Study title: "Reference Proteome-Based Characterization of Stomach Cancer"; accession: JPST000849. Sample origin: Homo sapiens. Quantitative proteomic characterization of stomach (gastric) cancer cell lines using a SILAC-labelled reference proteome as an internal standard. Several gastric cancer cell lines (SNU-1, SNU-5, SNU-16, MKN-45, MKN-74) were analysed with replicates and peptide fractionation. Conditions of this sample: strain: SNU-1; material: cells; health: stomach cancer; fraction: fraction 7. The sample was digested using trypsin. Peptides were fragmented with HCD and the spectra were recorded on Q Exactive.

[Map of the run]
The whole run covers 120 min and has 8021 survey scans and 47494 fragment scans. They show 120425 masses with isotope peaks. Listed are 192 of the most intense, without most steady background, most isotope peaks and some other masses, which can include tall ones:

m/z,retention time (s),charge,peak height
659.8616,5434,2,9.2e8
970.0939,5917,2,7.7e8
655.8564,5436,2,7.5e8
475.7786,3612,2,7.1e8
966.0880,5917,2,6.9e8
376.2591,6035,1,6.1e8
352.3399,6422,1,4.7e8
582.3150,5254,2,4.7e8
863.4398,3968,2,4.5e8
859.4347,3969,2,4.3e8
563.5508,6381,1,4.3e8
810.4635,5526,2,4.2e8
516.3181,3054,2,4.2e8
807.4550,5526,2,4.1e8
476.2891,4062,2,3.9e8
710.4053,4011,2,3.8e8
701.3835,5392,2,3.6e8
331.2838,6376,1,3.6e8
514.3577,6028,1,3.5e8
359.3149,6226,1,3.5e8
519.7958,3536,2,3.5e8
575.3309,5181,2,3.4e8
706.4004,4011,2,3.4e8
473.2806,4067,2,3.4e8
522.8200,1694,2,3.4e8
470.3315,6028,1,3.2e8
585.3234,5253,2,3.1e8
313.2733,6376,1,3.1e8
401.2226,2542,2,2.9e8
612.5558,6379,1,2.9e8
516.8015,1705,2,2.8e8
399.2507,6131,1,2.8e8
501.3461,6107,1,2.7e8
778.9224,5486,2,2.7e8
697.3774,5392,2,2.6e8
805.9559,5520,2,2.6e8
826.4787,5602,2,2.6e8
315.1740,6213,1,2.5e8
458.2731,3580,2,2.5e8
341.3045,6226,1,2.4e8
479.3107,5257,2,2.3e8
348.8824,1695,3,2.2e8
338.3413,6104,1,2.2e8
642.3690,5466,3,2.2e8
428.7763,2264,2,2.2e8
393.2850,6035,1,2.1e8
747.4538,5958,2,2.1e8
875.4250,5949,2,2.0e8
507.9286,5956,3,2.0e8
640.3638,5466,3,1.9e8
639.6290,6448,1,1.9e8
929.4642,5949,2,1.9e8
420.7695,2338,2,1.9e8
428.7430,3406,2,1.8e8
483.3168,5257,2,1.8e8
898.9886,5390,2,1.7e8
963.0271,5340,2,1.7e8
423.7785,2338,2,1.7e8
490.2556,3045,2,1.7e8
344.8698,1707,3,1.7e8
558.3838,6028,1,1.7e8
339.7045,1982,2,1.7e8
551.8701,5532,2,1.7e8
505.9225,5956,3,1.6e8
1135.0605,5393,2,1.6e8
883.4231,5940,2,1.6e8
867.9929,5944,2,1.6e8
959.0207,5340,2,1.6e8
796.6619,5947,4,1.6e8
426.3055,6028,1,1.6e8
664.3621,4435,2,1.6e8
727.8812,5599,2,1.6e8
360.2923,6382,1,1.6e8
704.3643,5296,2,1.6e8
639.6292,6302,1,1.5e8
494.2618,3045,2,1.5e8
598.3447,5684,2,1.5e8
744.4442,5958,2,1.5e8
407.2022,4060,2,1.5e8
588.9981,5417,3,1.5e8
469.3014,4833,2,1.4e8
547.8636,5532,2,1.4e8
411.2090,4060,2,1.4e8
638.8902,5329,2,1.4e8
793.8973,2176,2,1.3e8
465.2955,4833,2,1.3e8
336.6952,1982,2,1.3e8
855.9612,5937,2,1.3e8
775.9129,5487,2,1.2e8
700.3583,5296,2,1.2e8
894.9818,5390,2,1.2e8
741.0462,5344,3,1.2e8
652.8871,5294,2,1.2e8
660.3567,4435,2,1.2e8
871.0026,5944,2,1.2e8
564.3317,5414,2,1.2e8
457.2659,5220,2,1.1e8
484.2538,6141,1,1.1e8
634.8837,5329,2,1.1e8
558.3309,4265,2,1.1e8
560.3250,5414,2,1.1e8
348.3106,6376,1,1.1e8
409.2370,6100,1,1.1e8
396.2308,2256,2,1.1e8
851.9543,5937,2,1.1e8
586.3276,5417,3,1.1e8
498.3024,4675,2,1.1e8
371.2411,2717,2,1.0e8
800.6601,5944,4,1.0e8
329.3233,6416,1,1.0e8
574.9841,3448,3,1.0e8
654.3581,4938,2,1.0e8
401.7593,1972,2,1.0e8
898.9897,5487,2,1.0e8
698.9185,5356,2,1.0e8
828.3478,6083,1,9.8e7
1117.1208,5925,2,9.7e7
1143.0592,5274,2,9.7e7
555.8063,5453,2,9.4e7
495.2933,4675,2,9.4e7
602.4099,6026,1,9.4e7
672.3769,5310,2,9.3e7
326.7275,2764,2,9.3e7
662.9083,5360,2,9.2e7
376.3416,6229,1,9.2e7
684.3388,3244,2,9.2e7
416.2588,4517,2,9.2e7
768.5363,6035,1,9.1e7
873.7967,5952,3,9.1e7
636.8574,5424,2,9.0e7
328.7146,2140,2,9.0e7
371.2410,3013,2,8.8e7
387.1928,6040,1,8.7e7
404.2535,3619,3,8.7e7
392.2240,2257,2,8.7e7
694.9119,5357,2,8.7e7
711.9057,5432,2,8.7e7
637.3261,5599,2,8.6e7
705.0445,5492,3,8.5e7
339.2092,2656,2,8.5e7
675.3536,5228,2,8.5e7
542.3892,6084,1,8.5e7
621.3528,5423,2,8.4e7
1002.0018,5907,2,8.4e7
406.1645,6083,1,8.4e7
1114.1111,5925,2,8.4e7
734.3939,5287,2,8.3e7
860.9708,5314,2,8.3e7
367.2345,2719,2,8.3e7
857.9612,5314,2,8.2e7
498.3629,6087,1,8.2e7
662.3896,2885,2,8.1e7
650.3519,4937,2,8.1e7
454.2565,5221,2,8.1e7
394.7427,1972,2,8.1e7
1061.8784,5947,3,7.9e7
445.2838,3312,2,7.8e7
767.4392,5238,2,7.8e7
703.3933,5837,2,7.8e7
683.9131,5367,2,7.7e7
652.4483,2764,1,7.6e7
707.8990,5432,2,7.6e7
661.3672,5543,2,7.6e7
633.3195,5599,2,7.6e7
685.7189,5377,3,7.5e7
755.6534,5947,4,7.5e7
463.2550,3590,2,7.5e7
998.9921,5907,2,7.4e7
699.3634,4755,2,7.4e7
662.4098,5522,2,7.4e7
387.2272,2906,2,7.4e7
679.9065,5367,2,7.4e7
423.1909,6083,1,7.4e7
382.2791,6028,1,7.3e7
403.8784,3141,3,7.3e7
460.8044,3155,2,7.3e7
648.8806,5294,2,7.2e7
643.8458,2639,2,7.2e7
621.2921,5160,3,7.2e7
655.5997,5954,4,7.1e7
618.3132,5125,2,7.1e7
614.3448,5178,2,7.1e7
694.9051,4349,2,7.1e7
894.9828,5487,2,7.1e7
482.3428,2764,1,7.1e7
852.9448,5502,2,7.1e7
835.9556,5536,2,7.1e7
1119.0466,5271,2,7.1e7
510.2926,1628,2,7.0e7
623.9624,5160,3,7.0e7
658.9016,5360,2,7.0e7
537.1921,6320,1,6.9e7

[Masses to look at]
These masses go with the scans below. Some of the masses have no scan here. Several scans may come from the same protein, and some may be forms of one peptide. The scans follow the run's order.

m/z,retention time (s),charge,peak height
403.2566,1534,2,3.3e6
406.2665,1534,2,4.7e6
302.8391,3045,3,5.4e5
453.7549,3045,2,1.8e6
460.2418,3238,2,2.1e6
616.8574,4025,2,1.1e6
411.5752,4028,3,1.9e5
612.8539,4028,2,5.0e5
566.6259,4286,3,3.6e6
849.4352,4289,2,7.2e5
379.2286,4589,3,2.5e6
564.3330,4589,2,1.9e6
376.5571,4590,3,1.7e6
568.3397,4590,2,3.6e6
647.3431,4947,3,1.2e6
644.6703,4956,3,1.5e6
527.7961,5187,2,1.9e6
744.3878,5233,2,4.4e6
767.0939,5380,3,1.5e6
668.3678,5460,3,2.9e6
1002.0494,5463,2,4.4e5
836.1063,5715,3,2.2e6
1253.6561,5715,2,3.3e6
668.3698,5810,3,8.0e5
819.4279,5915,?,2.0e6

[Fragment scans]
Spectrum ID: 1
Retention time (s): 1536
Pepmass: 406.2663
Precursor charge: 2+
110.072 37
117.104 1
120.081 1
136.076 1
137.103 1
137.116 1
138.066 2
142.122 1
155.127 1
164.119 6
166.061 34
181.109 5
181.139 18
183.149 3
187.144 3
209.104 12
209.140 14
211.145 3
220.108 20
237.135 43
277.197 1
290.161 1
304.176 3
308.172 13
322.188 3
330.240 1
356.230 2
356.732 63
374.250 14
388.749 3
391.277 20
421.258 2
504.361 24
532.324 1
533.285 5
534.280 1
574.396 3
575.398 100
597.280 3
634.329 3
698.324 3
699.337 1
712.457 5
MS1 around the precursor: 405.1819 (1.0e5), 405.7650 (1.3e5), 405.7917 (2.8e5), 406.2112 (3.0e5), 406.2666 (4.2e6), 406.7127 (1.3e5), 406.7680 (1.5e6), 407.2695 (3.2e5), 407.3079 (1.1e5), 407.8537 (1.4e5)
Likeliest peptide: VHAIPLR[Label:13C(6)] (confident)
From: Guanine nucleotide-binding protein G(I)/G(S)/G(T) subunit beta-2 (GNB2, P62879) (or a close relative)
What each peak is: {"y_1 +R[Label:13C(6)]": 181.139, "y_3 +PL": 391.277, "y_4 +I": 504.361, "y_5 +A": 575.398, "y_6 +H": 712.457, "y_6++": 356.732, "b_2 +VH": 237.135, "b_3 +A": 308.172, "b_4 +I": 421.258, "y_2-NH3": 277.197, "y_3-NH3": 374.250, "b_3-H2O": 290.161, "a_2": 209.140, "int. HA-CO": 181.109, "int. IP-CO": 183.149, "int. HA": 209.104, "int. IP": 211.145, "int. HAI": 322.188, "imm. H": 110.072}

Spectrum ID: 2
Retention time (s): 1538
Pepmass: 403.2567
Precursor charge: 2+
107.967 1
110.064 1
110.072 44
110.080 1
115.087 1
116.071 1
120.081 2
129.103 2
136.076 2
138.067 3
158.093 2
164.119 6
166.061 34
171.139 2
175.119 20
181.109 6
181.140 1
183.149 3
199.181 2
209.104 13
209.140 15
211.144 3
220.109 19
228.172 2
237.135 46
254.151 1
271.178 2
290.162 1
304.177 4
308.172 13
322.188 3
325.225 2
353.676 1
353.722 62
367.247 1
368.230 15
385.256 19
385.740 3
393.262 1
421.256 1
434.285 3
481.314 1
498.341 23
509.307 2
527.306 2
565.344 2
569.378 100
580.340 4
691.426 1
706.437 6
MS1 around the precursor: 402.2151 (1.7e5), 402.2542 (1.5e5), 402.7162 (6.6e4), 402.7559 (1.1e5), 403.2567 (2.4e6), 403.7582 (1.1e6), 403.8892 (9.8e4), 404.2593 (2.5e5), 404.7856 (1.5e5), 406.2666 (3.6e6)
Relative to scan 1, the neutral mass is about 6.02 Da lighter. Shared peaks include that scan's b_2, b_3 and b_4. Shifted by that mass: scan 1's y_1 to 175.119, y_3 to 385.256, y_4 to 498.341, y_5 to 569.378, y_6 to 706.437.
Likeliest peptide: VHAIPLR (confident)
From: Guanine nucleotide-binding protein G(I)/G(S)/G(T) subunit beta-2 (GNB2, P62879) (or a close relative)
What each peak is: {"y_1 +R": 175.119, "y_3 +PL": 385.256, "y_4 +I": 498.341, "y_5 +A": 569.378, "y_6 +H": 706.437, "y_6++": 353.722, "b_2 +VH": 237.135, "b_3 +A": 308.172, "b_4 +I": 421.256, "y_1-NH3": 158.093, "y_2-NH3": 271.178, "y_3-H2O": 367.247, "y_3-NH3": 368.230, "y_4-NH3": 481.314, "b_3-H2O": 290.162, "a_2": 209.140, "a_4": 393.262, "int. HA-CO": 181.109, "int. IP-CO": 183.149, "int. HA": 209.104, "int. IP": 211.144, "int. HAI": 322.188, "imm. H": 110.072}

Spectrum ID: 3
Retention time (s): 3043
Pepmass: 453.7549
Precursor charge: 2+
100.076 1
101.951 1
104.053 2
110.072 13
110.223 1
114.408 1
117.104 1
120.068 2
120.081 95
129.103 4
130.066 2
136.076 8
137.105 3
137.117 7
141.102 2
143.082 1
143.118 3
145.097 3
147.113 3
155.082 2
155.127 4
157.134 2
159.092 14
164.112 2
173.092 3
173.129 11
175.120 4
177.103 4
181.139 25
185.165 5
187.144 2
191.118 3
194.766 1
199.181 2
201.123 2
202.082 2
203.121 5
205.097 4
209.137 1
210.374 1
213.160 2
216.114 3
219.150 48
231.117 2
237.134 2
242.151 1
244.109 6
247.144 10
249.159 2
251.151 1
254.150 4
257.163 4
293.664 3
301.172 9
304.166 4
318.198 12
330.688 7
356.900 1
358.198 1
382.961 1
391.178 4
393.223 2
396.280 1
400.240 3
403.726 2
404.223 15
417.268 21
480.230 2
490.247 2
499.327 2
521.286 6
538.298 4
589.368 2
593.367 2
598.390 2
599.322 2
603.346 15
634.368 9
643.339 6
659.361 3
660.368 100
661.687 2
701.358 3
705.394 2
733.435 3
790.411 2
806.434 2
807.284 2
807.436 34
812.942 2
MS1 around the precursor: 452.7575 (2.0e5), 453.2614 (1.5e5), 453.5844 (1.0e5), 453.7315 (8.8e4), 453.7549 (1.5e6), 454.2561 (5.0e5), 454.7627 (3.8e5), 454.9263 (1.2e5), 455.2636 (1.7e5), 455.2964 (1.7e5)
Likeliest peptide: VFGWVHR[Label:13C(6)] (confident)
From: Asparagine--tRNA ligase, cytoplasmic (NARS1, O43776)
What each peak is: {"y_1 +R[Label:13C(6)]": 181.139, "y_2 +H": 318.198, "y_3 +V": 417.268, "y_4 +W": 603.346, "y_5 +G": 660.368, "y_5++": 330.688, "y_6 +F": 807.436, "y_6++": 404.223, "b_2 +VF": 247.144, "b_3 +G": 304.166, "b_4 +W": 490.247, "y_1-NH3": 164.112, "y_2-NH3": 301.172, "y_3-NH3": 400.240, "y_4-NH3++": 293.664, "y_5-NH3": 643.339, "y_6-NH3": 790.411, "a_2": 219.150, "int. FG-CO": 177.103, "int. FG": 205.097, "int. GW-CO": 216.114, "int. VH": 237.134, "int. GW": 244.109, "int. FGW": 391.178, "imm. H": 110.072, "imm. F": 120.081, "imm. W": 159.092}

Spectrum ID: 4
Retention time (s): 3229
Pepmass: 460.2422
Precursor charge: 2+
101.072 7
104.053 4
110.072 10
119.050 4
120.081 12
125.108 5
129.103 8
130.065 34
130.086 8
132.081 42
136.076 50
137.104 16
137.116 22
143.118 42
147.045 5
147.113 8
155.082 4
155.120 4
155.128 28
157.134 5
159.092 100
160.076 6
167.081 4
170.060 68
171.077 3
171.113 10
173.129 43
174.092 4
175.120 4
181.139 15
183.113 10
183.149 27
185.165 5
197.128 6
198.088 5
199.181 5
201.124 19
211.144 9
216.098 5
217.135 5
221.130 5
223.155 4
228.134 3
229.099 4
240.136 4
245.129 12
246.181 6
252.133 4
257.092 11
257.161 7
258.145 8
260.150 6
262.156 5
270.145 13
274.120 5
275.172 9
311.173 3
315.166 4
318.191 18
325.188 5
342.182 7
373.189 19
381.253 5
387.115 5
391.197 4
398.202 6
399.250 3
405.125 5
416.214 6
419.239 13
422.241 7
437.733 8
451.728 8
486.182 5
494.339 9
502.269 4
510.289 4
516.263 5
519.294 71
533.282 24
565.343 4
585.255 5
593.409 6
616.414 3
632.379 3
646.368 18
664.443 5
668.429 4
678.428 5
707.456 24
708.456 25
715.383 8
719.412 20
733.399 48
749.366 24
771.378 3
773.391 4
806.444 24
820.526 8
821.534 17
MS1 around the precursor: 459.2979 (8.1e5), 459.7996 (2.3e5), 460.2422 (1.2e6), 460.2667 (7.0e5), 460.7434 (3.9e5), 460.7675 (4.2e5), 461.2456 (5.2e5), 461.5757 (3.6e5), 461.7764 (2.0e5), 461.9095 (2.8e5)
Likeliest peptide: WSLNTYK[Label:13C(6)15N(2)] (confident)
From: Arfaptin-1 (ARFIP1, P53367)
What each peak is: {"y_1 +K[Label:13C(6)15N(2)]": 155.128, "y_2 +Y": 318.191, "y_3 +T": 419.239, "y_4 +N": 533.282, "y_5 +L": 646.368, "y_6 +S": 733.399, "b_2 +WS": 274.120, "y_1-H2O": 137.116, "y_6-H2O": 715.383, "precursor-NH3++": 451.728, "int. SLN": 315.166, "int. SLNT": 416.214, "imm. Y": 136.076, "imm. W": 159.092}

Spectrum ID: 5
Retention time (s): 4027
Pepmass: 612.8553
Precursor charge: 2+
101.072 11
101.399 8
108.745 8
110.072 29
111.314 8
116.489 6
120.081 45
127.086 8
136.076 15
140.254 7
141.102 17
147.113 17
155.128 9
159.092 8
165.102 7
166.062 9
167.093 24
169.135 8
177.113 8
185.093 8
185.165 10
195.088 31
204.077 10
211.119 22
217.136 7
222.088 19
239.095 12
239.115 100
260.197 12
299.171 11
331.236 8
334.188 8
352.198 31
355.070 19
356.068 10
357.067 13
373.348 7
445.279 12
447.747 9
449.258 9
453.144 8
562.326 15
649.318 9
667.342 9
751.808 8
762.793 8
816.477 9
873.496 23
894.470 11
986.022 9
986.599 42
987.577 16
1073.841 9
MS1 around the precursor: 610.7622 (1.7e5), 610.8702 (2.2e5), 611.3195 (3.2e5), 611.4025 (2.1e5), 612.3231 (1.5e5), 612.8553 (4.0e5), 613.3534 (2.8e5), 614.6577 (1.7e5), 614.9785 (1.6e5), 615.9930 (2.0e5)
Likeliest peptide: THIDTVINALK (probable)
From: AP-2 complex subunit alpha-1 (AP2A1, O95782)
What each peak is: {"y_1 +K": 147.113, "y_2 +L": 260.197, "y_3 +A": 331.236, "y_4 +N": 445.279, "y_8": 873.496, "y_9 +I": 986.599, "y_10++ +H": 562.326, "b_2 +TH": 239.115, "b_3 +I": 352.198, "b_6 +DTV": 667.342, "b_8 +IN": 894.470, "b_3-H2O": 334.188, "a_2": 211.119, "int. INA": 299.171, "imm. H": 110.072}

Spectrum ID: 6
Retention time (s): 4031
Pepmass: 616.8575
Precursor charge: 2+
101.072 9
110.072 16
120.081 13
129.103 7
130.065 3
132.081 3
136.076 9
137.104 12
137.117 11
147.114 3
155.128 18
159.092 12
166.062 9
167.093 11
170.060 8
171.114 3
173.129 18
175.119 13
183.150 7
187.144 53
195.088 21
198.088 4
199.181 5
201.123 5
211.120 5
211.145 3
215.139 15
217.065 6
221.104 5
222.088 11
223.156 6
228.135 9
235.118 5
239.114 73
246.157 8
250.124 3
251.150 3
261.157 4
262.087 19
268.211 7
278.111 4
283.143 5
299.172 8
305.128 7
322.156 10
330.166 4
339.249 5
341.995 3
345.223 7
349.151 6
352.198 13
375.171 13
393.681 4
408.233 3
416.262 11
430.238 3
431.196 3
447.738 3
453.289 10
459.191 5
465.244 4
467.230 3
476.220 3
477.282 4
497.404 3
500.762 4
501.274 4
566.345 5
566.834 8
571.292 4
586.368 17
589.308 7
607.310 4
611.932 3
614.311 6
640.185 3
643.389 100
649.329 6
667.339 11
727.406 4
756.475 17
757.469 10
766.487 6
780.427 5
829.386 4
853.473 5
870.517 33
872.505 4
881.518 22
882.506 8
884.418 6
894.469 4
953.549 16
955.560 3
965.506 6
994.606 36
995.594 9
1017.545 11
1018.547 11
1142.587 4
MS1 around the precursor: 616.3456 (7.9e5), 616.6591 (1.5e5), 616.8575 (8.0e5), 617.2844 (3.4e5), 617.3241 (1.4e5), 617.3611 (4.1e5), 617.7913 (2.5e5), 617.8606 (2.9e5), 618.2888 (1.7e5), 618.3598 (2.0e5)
Relative to scan 5, the neutral mass is about 8.00 Da heavier. Shared peaks include that scan's b_2, b_3, b_6 and b_8. Moved by the same mass: scan 5's y_3 to 339.249, y_4 to 453.289, y_8 to 881.518, y_9 to 994.606.
Likeliest peptide: THIDTVINALK[Label:13C(6)15N(2)] (confident)
From: AP-2 complex subunit alpha-1 (AP2A1, O95782)
What each peak is: {"y_1 +K[Label:13C(6)15N(2)]": 155.128, "y_2 +L": 268.211, "y_3 +A": 339.249, "y_4 +N": 453.289, "y_7 +TVI": 766.487, "y_8 +D": 881.518, "y_9 +I": 994.606, "b_2 +TH": 239.114, "b_3 +I": 352.198, "b_4 +D": 467.230, "b_6 +TV": 667.339, "b_7 +I": 780.427, "b_8 +N": 894.469, "b_8++": 447.738, "b_9 +A": 965.506, "y_1-H2O": 137.117, "b_2-H2O": 221.104, "b_6-H2O": 649.329, "a_2": 211.120, "int. INA": 299.172, "int. IDT": 330.166, "imm. H": 110.072}

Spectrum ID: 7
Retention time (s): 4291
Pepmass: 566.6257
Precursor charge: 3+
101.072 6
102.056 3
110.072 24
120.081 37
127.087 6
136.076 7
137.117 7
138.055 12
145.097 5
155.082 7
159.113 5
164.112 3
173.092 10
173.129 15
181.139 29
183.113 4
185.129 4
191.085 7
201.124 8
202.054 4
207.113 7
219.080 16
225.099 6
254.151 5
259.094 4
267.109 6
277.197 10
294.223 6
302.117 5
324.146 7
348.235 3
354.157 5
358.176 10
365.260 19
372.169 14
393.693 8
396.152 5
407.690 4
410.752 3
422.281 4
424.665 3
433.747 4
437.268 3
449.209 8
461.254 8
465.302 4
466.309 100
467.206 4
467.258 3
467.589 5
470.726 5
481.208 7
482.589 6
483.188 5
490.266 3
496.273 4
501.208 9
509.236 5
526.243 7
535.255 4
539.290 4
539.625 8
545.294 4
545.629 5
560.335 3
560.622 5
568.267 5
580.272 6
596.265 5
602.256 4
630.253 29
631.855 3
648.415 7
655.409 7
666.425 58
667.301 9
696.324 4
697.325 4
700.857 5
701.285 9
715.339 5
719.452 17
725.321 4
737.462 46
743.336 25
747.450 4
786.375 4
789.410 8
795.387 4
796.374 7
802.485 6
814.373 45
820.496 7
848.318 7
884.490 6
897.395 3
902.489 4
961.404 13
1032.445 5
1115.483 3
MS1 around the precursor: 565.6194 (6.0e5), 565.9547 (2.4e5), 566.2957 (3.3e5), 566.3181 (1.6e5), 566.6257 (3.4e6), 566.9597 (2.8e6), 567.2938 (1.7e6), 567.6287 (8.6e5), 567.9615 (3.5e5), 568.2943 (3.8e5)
Likeliest peptide: FSHEEIAM[Oxidation]ATVTALR[Label:13C(6)] (confident)
From: Fructose-bisphosphate aldolase A (ALDOA, P04075)
What each peak is: {"y_1 +R[Label:13C(6)]": 181.139, "y_2 +L": 294.223, "y_3 +A": 365.260, "y_4 +T": 466.309, "y_6 +TV": 666.425, "y_7 +A": 737.462, "y_8 +M[Oxidation]": 884.490, "b_3 +FSH": 372.169, "b_4 +E": 501.208, "b_5 +E": 630.253, "b_6 +I": 743.336, "b_7 +A": 814.373, "b_7++": 407.690, "b_8 +M[Oxidation]": 961.404, "b_8++": 481.208, "b_9 +A": 1032.445, "y_1-NH3": 164.112, "y_2-NH3": 277.197, "y_3-NH3": 348.235, "y_6-H2O": 648.415, "y_7-H2O": 719.452, "y_8-CH4SO": 820.496, "y_8-H2O++": 433.747, "b_3-H2O": 354.157, "b_6-H2O": 725.321, "b_10-H2O": 1115.483, "a_2": 207.113, "a_5": 602.256, "a_6": 715.339, "a_7": 786.375, "precursor-CH4SO+++": 545.294, "precursor-H2O+++": 560.622, "int. AT-CO": 145.097, "int. AT-H2O": 155.082, "int. AT": 173.092, "int. TV-CO": 173.129, "int. TV-H2O": 183.113, "int. IA": 185.129, "int. AM[Oxidation]-CO": 191.085, "int. TV": 201.124, "int. AM[Oxidation]": 219.080, "int. SH": 225.099, "int. EE": 259.094, "int. HE": 267.109, "int. HEE": 396.152, "int. HEEI": 509.236, "imm. E": 102.056, "imm. H": 110.072, "imm. F": 120.081, "precursor-CH4SO+++ iso1": 545.629}

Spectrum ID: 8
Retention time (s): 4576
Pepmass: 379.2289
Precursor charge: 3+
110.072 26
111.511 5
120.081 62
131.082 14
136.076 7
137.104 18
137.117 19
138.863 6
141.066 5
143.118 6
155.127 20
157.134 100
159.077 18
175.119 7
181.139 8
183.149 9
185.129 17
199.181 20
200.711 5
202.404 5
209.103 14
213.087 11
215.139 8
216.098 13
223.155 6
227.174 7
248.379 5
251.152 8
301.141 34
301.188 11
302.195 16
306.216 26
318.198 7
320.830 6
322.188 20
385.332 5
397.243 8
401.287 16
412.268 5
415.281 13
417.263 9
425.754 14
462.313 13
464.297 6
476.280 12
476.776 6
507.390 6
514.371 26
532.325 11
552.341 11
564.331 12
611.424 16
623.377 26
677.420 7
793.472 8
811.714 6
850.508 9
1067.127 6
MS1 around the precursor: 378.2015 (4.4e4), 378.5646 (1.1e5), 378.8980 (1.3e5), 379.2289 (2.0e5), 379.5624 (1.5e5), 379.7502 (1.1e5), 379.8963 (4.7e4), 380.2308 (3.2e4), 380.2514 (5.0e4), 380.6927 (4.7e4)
Likeliest peptide: ALTGGIAHLFK[Label:13C(6)15N(2)] (confident)
From: Dihydrolipoyl dehydrogenase, mitochondrial (DLD, P09622)
What each peak is: {"y_1 +K[Label:13C(6)15N(2)]": 155.127, "y_2 +F": 302.195, "y_3 +L": 415.281, "y_4 +H": 552.341, "y_5 +A": 623.377, "y_7 +GI": 793.472, "y_7++": 397.243, "y_8 +G": 850.508, "y_8++": 425.754, "y_9++ +T": 476.280, "b_2 +AL": 185.129, "y_1-H2O": 137.117, "a_2": 157.134, "int. TG-CO": 131.082, "int. TG-H2O": 141.066, "int. TG": 159.077, "int. AH": 209.103, "int. LT": 215.139, "int. TGG": 216.098, "int. HL-CO": 223.155, "int. HL": 251.152, "int. IAH": 322.188, "imm. H": 110.072, "imm. F": 120.081}

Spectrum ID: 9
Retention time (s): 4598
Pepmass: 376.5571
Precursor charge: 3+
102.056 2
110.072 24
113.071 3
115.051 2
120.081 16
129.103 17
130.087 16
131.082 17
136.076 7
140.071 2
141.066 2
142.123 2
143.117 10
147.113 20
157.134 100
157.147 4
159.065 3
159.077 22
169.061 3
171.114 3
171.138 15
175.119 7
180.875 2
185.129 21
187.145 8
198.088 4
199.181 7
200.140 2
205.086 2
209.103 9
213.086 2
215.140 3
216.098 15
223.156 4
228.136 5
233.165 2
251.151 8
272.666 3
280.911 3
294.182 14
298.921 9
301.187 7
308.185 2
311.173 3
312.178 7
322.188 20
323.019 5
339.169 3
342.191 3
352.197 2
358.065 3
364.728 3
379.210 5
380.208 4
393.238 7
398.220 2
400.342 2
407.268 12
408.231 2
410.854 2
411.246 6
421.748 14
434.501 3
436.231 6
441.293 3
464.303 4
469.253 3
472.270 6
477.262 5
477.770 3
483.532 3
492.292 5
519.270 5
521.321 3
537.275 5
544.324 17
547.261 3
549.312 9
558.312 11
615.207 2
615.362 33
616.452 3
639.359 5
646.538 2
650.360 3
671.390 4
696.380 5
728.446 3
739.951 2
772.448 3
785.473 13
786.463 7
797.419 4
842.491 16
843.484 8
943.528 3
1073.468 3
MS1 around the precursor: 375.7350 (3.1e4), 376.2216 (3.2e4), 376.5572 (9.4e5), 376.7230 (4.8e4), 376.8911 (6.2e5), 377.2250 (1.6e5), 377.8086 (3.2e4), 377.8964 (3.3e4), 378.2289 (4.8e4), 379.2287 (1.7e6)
Against scan 8, the neutral mass is about 8.02 Da lighter. Shared peaks include scan 8's b_2. Shifted by that mass: scan 8's y_1 to 147.113, y_2 to 294.182, y_3 to 407.268, y_4 to 544.324, y_5 to 615.362.
Likeliest peptide: ALTGGIAHLFK (confident)
From: Dihydrolipoyl dehydrogenase, mitochondrial (DLD, P09622)
What each peak is: {"y_1 +K": 147.113, "y_2 +F": 294.182, "y_3 +L": 407.268, "y_4 +H": 544.324, "y_4++": 272.666, "y_5 +A": 615.362, "y_5++": 308.185, "y_6 +I": 728.446, "y_6++": 364.728, "y_7 +G": 785.473, "y_7++": 393.238, "y_8 +G": 842.491, "y_8++": 421.748, "y_9 +T": 943.528, "y_9++": 472.270, "b_2 +AL": 185.129, "y_1-H2O": 129.103, "y_1-NH3": 130.087, "b_8-H2O++": 352.197, "a_2": 157.134, "int. GG": 115.051, "int. TG-CO": 131.082, "int. TG-H2O": 141.066, "int. GI-CO": 143.117, "int. TG": 159.077, "int. GI": 171.114, "int. LT-CO": 187.145, "int. TGG-H2O": 198.088, "int. AH": 209.103, "int. LT": 215.140, "int. TGG": 216.098, "int. HL-CO": 223.156, "int. GGI": 228.136, "int. HL": 251.151, "int. IAH": 322.188, "int. GIAH": 379.210, "int. HLF": 398.220, "imm. H": 110.072, "imm. F": 120.081}

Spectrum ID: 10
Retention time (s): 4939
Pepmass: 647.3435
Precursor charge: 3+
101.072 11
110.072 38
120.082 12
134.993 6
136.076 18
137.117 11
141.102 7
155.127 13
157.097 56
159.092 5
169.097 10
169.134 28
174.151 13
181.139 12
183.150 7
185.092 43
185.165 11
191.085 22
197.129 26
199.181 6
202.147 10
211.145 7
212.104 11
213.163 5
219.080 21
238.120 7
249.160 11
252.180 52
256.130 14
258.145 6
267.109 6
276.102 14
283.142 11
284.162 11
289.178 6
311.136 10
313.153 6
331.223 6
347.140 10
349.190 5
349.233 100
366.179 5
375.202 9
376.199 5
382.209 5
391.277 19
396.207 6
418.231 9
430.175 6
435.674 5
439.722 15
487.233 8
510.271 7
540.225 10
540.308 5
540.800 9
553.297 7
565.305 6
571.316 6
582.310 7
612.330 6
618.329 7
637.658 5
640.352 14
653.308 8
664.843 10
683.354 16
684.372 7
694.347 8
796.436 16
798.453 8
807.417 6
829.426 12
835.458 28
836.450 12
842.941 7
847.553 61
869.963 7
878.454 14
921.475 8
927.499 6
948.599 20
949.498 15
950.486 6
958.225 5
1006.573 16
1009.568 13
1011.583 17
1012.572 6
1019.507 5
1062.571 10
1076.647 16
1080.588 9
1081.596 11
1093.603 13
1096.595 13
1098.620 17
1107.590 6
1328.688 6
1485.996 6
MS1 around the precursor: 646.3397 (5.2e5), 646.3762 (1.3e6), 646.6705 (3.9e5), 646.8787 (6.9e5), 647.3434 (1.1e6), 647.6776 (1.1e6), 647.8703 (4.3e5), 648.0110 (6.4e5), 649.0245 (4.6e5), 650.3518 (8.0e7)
Likeliest peptide: SPAGSIVHELNPNFQPPK[Label:13C(6)15N(2)] (confident)
From: Asparagine--tRNA ligase, cytoplasmic (NARS1, O43776)
What each peak is: {"y_1 +K[Label:13C(6)15N(2)]": 155.127, "y_2 +P": 252.180, "y_3 +P": 349.233, "y_7": 835.458, "y_7++": 418.231, "y_8 +N": 949.498, "y_11 +HEL": 1328.688, "y_11++": 664.843, "y_15++": 842.941, "y_17+++ +PA": 618.329, "b_2 +SP": 185.092, "b_3 +A": 256.130, "b_4 +G": 313.153, "b_7 +SIV": 612.330, "b_8++ +H": 375.202, "b_9++ +E": 439.722, "y_1-H2O": 137.117, "y_3-H2O": 331.223, "y_16-NH3++": 869.963, "b_3-H2O": 238.120, "a_2": 157.097, "int. GSI": 258.145, "int. VHE": 366.179, "int. PNFQ": 487.233, "imm. Q": 101.072, "imm. H": 110.072, "imm. F": 120.082}

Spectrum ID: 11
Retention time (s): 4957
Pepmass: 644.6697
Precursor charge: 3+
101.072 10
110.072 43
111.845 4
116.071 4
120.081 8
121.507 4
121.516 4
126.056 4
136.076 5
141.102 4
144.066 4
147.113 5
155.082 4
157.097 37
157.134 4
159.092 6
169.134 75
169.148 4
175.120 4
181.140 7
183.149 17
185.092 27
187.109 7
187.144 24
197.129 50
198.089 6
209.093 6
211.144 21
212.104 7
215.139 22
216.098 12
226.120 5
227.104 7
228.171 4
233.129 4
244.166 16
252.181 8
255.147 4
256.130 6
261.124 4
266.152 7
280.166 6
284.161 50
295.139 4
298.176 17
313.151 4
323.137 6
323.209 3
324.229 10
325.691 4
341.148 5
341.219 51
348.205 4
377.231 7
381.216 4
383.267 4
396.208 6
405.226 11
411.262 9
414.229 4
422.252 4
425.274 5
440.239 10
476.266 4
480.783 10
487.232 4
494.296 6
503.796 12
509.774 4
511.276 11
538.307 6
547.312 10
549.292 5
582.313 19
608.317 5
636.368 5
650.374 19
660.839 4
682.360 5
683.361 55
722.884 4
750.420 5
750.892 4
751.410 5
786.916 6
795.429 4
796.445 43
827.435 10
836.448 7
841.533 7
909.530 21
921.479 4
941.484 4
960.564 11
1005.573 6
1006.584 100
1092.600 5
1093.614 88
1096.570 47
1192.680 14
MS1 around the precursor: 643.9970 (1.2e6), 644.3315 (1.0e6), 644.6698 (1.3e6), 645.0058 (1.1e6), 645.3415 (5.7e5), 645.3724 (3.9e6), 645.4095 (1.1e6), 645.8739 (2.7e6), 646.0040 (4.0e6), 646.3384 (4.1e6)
Relative to scan 10, this peptide measures about 8.02 Da lighter. Recurring here: that scan's b_2, b_3 and b_4. Shifted by that mass, divided by the ion's charge: that scan's y_2 to 244.166, y_3 to 341.219, y_7 to 827.435, y_7++ to 414.229, y_8 to 941.484.
Likeliest peptide: SPAGSIVHELNPNFQPPK (confident)
From: Asparagine--tRNA ligase, cytoplasmic (NARS1, O43776)
What each peak is: {"y_1 +K": 147.113, "y_2 +P": 244.166, "y_3 +P": 341.219, "y_7": 827.435, "y_7++": 414.229, "y_8 +N": 941.484, "y_11++ +HEL": 660.839, "b_2 +SP": 185.092, "b_3 +A": 256.130, "b_4 +G": 313.151, "y_3-H2O": 323.209, "b_4-H2O": 295.139, "a_2": 157.097, "imm. Q": 101.072, "imm. H": 110.072, "imm. F": 120.081}

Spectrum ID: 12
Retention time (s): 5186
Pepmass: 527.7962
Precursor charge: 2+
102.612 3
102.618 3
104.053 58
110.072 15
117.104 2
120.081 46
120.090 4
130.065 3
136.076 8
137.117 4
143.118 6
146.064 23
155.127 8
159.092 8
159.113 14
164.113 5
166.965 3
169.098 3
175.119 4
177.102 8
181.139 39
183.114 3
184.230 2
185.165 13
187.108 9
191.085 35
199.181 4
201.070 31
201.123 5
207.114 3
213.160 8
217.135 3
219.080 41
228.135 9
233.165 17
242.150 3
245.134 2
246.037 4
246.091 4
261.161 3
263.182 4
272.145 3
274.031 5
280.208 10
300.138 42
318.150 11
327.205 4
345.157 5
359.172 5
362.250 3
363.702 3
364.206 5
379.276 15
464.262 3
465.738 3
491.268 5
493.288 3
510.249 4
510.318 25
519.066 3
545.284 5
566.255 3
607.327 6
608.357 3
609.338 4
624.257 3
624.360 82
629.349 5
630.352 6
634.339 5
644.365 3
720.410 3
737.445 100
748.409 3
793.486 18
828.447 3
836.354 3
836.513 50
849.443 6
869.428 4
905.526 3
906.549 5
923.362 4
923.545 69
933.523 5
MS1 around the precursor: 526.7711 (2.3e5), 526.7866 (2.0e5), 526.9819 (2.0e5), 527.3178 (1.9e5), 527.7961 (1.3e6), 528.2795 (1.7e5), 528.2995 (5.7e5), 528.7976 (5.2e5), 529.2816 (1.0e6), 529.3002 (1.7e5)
Likeliest peptide: MSVLNMVVR[Label:13C(6)] (confident)
From: Pre-rRNA-processing protein TSR1 homolog (TSR1, Q2NL82)
What each peak is: {"y_1 +R[Label:13C(6)]": 181.139, "y_2 +V": 280.208, "y_3 +V": 379.276, "y_4 +M": 510.318, "y_5 +N": 624.360, "y_6 +L": 737.445, "y_7 +V": 836.513, "y_8 +S": 923.545, "b_2 +MS": 219.080, "b_3 +V": 318.150, "y_1-NH3": 164.113, "y_2-NH3": 263.182, "y_3-NH3": 362.250, "y_4-NH3": 493.288, "y_8-H2O": 905.526, "b_2-H2O": 201.070, "b_3-H2O": 300.138, "a_2": 191.085, "int. SV-CO": 159.113, "int. SV-H2O": 169.098, "int. VL-CO": 185.165, "int. SV": 187.108, "int. VL": 213.160, "int. LN": 228.135, "int. NM": 246.091, "int. VLN": 327.205, "int. NMV": 345.157, "int. LNM": 359.172, "imm. M": 104.053}

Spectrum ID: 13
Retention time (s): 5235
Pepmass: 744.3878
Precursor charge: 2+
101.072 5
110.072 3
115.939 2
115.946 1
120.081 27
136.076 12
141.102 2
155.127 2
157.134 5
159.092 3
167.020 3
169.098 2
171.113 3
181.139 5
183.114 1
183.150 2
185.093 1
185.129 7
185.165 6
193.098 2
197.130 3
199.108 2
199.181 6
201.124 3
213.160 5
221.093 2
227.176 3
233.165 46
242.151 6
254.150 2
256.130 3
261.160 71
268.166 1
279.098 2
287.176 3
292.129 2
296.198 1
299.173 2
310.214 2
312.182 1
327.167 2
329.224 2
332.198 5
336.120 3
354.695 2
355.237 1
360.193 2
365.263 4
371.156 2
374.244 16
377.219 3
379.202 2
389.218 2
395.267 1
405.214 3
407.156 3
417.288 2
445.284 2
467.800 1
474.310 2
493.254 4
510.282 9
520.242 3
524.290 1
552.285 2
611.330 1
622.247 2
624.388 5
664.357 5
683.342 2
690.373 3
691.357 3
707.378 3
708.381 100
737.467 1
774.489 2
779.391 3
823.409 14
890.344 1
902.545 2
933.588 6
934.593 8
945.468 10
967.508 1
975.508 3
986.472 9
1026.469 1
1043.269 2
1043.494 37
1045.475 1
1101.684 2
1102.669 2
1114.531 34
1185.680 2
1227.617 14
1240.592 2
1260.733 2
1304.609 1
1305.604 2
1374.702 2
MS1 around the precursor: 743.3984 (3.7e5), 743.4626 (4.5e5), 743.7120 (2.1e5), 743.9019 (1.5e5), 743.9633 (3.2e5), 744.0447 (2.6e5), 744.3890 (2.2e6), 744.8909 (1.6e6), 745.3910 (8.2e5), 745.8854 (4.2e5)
Likeliest peptide: LFLAGYDPTPTMR[Label:13C(6)] (confident)
From: Vacuolar protein sorting-associated protein 26A (VPS26A, O75436)
What each peak is: {"y_1 +R[Label:13C(6)]": 181.139, "y_2 +M": 312.182, "y_4 +PT": 510.282, "y_5 +T": 611.330, "y_6 +P": 708.381, "y_6++": 354.695, "y_7 +D": 823.409, "y_8 +Y": 986.472, "y_9 +G": 1043.494, "y_10 +A": 1114.531, "y_11 +L": 1227.617, "b_2 +LF": 261.160, "b_3 +L": 374.244, "b_4 +A": 445.284, "y_4-NH3": 493.254, "y_6-H2O": 690.373, "y_6-NH3": 691.357, "y_9-NH3": 1026.469, "a_2": 233.165, "a_4": 417.288, "int. LA-CO": 157.134, "int. PT-CO": 171.113, "int. LA": 185.129, "int. GY-CO": 193.098, "int. PT": 199.108, "int. GY": 221.093, "int. LAG": 242.151, "int. YD": 279.098, "int. AGY": 292.129, "int. FLA": 332.198, "int. GYD": 336.120, "int. FLAG": 389.218, "int. LAGY": 405.214, "int. AGYD": 407.156, "imm. F": 120.081, "imm. Y": 136.076}

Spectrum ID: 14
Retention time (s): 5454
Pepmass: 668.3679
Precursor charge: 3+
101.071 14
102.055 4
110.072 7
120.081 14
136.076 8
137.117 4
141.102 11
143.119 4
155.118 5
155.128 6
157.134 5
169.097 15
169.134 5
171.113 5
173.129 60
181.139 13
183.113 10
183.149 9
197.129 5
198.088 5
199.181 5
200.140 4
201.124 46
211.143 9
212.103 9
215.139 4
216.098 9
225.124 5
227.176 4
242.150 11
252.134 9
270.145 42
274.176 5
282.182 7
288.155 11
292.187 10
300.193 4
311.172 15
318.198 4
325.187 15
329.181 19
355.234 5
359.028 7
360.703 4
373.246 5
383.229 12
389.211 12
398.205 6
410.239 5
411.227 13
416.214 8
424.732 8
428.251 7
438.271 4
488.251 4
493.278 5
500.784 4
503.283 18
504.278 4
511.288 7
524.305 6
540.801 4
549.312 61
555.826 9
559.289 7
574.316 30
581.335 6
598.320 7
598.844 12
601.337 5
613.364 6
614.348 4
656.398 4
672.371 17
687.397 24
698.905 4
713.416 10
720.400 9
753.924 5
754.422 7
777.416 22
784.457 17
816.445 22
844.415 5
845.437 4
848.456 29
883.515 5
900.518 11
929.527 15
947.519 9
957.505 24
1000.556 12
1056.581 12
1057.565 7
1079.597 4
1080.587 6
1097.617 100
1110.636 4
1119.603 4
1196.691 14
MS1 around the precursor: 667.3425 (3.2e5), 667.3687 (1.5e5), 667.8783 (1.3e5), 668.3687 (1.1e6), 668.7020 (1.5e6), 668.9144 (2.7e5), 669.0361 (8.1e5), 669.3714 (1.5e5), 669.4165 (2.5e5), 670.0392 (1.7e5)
Likeliest peptide: IPNIYAIGDVVAGPM[Oxidation]LAHK[Label:13C(6)15N(2)] (confident)
From: Dihydrolipoyl dehydrogenase, mitochondrial (DLD, P09622)
What each peak is: {"y_1 +K[Label:13C(6)15N(2)]": 155.128, "y_2 +H": 292.187, "y_6": 720.400, "y_6++": 360.703, "y_7 +G": 777.416, "y_7++": 389.211, "y_8 +A": 848.456, "y_8++": 424.732, "y_9 +V": 947.519, "y_17+++": 598.320, "b_2 +IP": 211.143, "b_3 +N": 325.187, "b_4 +I": 438.271, "b_5 +Y": 601.337, "b_6 +A": 672.371, "b_9 +IGD": 957.505, "b_10 +V": 1056.581, "y_1-H2O": 137.117, "y_2-H2O": 274.176, "y_6-CH4SO": 656.398, "y_7-CH4SO": 713.416, "y_8-CH4SO": 784.457, "y_8-NH3++": 416.214, "y_11-CH4SO": 1097.617, "a_2": 183.149, "imm. H": 110.072, "imm. Y": 136.076}

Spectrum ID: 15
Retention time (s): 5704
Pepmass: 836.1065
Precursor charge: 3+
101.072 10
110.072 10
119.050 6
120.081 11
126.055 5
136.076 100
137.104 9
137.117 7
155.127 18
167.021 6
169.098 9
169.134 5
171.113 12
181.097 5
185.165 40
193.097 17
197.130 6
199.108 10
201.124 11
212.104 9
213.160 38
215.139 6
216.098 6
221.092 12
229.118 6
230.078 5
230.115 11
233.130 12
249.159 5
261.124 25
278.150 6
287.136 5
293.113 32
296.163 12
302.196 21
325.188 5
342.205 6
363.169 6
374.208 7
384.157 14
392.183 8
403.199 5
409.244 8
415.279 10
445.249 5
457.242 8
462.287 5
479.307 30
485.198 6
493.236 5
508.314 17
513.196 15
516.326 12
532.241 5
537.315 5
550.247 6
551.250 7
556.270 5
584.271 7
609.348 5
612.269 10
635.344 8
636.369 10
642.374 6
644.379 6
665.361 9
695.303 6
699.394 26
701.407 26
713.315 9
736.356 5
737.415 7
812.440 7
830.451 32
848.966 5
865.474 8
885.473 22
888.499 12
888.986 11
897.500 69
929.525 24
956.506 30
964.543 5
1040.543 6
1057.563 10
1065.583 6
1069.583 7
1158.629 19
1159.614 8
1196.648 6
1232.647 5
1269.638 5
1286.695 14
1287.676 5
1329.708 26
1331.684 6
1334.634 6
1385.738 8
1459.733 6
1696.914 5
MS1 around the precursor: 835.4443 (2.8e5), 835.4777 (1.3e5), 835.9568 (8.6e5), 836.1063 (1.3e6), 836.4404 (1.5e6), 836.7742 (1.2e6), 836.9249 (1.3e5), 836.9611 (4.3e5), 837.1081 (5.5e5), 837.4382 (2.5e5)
Likeliest peptide: GYYEVTPPTLVQTQVEGGATLFK[Label:13C(6)15N(2)] (confident)
From: Asparagine--tRNA ligase, cytoplasmic (NARS1, O43776)
What each peak is: {"y_1 +K[Label:13C(6)15N(2)]": 155.127, "y_2 +F": 302.196, "y_3 +L": 415.279, "y_4 +T": 516.326, "y_6 +GA": 644.379, "y_7 +G": 701.407, "y_8 +E": 830.451, "y_9 +V": 929.525, "y_10 +Q": 1057.563, "y_11 +T": 1158.629, "y_12 +Q": 1286.695, "y_13 +V": 1385.738, "y_16 +PTL": 1696.914, "y_16++": 848.966, "y_17++ +P": 897.500, "b_2 +GY": 221.092, "b_3 +Y": 384.157, "b_4 +E": 513.196, "b_5 +V": 612.269, "b_6 +T": 713.315, "y_1-H2O": 137.117, "y_7-H2O++": 342.205, "y_8-H2O": 812.440, "y_10-NH3": 1040.543, "y_12-NH3": 1269.638, "y_12-NH3++": 635.344, "y_17-H2O++": 888.499, "y_17-NH3++": 888.986, "b_6-H2O": 695.303, "a_2": 193.097, "a_5": 584.271, "int. TP-CO": 171.113, "int. TP-H2O": 181.097, "int. LV-CO": 185.165, "int. TL-H2O": 197.130, "int. TP": 199.108, "int. VT": 201.124, "int. QT-H2O": 212.104, "int. LV": 213.160, "int. TL": 215.139, "int. EV": 229.118, "int. QT": 230.115, "int. TPP-H2O": 278.150, "int. GGAT": 287.136, "int. YE": 293.113, "int. TPP": 296.163, "int. YEV": 392.183, "int. PPTL": 409.244, "int. VQTQ": 457.242, "int. PPTLV": 508.314, "int. PPTLVQ": 636.369, "imm. Q": 101.072, "imm. F": 120.081, "imm. Y": 136.076}

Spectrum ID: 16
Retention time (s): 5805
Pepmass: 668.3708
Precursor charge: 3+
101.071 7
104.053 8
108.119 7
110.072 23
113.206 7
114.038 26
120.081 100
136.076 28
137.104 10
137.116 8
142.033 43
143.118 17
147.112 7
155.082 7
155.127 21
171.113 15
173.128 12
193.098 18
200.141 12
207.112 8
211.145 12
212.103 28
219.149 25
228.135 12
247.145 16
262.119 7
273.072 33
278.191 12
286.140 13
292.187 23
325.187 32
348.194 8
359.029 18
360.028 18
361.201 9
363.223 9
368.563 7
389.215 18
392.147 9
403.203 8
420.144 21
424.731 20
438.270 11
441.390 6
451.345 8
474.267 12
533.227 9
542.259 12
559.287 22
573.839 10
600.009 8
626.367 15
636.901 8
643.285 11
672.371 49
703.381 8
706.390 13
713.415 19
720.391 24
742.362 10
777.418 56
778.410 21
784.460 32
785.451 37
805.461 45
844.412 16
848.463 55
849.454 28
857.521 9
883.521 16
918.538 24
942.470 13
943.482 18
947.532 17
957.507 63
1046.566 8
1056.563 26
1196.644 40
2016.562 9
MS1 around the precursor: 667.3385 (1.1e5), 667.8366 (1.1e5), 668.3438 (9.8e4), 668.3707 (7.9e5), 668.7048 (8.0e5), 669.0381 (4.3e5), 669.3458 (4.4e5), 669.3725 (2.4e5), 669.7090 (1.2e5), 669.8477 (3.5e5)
The same precursor as scan 14, but 6 min later. The peaks in common include that scan's y_1, y_2, y_6, y_7, y_7++, y_8, y_8++ and y_9.
Likeliest peptide: IPNIYAIGDVVAGPM[Oxidation]LAHK[Label:13C(6)15N(2)] (confident)
From: Dihydrolipoyl dehydrogenase, mitochondrial (DLD, P09622)
What each peak is: {"y_1 +K[Label:13C(6)15N(2)]": 155.127, "y_2 +H": 292.187, "y_3 +A": 363.223, "y_6 +PM[Oxidation]L": 720.391, "y_7 +G": 777.418, "y_7++": 389.215, "y_8 +A": 848.463, "y_8++": 424.731, "y_9 +V": 947.532, "y_9++": 474.267, "b_2 +IP": 211.145, "b_3 +N": 325.187, "b_4 +I": 438.270, "b_6 +YA": 672.371, "b_7 +I": 785.451, "b_9 +GD": 957.507, "b_10 +V": 1056.563, "y_1-H2O": 137.116, "y_6-NH3": 703.381, "y_7-CH4SO": 713.415, "y_8-CH4SO": 784.460, "y_9-CH4SO": 883.521, "int. VAG": 228.135, "int. IGD": 286.140, "int. IYA": 348.194, "int. PNIYA": 559.287, "imm. M": 104.053, "imm. H": 110.072, "imm. Y": 136.076}

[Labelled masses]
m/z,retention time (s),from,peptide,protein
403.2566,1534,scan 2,VHAIPLR,GNB2 (or a close relative)
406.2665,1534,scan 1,VHAIPLR[Label:13C(6)],GNB2 (or a close relative)
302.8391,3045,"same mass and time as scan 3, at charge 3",VFGWVHR[Label:13C(6)],NARS1
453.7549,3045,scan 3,VFGWVHR[Label:13C(6)],NARS1
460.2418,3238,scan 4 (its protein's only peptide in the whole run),WSLNTYK[Label:13C(6)15N(2)],ARFIP1 (rests on one peptide)
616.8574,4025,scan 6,THIDTVINALK[Label:13C(6)15N(2)],AP2A1
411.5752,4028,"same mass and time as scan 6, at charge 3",THIDTVINALK[Label:13C(6)15N(2)],AP2A1
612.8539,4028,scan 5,THIDTVINALK,AP2A1
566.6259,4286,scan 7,FSHEEIAM[Oxidation]ATVTALR[Label:13C(6)],ALDOA
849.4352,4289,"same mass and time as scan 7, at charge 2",FSHEEIAM[Oxidation]ATVTALR[Label:13C(6)],ALDOA
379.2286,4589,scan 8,ALTGGIAHLFK[Label:13C(6)15N(2)],DLD
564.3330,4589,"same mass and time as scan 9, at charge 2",ALTGGIAHLFK,DLD
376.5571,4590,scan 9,ALTGGIAHLFK,DLD
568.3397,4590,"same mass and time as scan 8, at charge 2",ALTGGIAHLFK[Label:13C(6)15N(2)],DLD
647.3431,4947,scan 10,SPAGSIVHELNPNFQPPK[Label:13C(6)15N(2)],NARS1
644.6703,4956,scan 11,SPAGSIVHELNPNFQPPK,NARS1
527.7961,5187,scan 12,MSVLNMVVR[Label:13C(6)],TSR1
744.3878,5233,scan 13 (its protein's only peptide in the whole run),LFLAGYDPTPTMR[Label:13C(6)],VPS26A (rests on one peptide)
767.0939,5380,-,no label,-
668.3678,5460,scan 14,IPNIYAIGDVVAGPM[Oxidation]LAHK[Label:13C(6)15N(2)],DLD
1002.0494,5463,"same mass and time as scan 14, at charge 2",IPNIYAIGDVVAGPM[Oxidation]LAHK[Label:13C(6)15N(2)],DLD
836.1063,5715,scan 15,GYYEVTPPTLVQTQVEGGATLFK[Label:13C(6)15N(2)],NARS1
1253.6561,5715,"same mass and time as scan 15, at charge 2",GYYEVTPPTLVQTQVEGGATLFK[Label:13C(6)15N(2)],NARS1
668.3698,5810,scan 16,IPNIYAIGDVVAGPM[Oxidation]LAHK[Label:13C(6)15N(2)],DLD
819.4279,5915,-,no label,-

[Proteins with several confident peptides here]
- Scans 3, 10, 11 and 15: 3 peptides of Asparagine--tRNA ligase, cytoplasmic (NARS1, O43776). These scans cover residues 130-136, 264-286 and 368-385 of its 548 residues.
- Scans 8, 9, 14 and 16: 2 peptides of Dihydrolipoyl dehydrogenase, mitochondrial (DLD, P09622). These scans cover residues 133-143 and 347-365 of its 509 residues.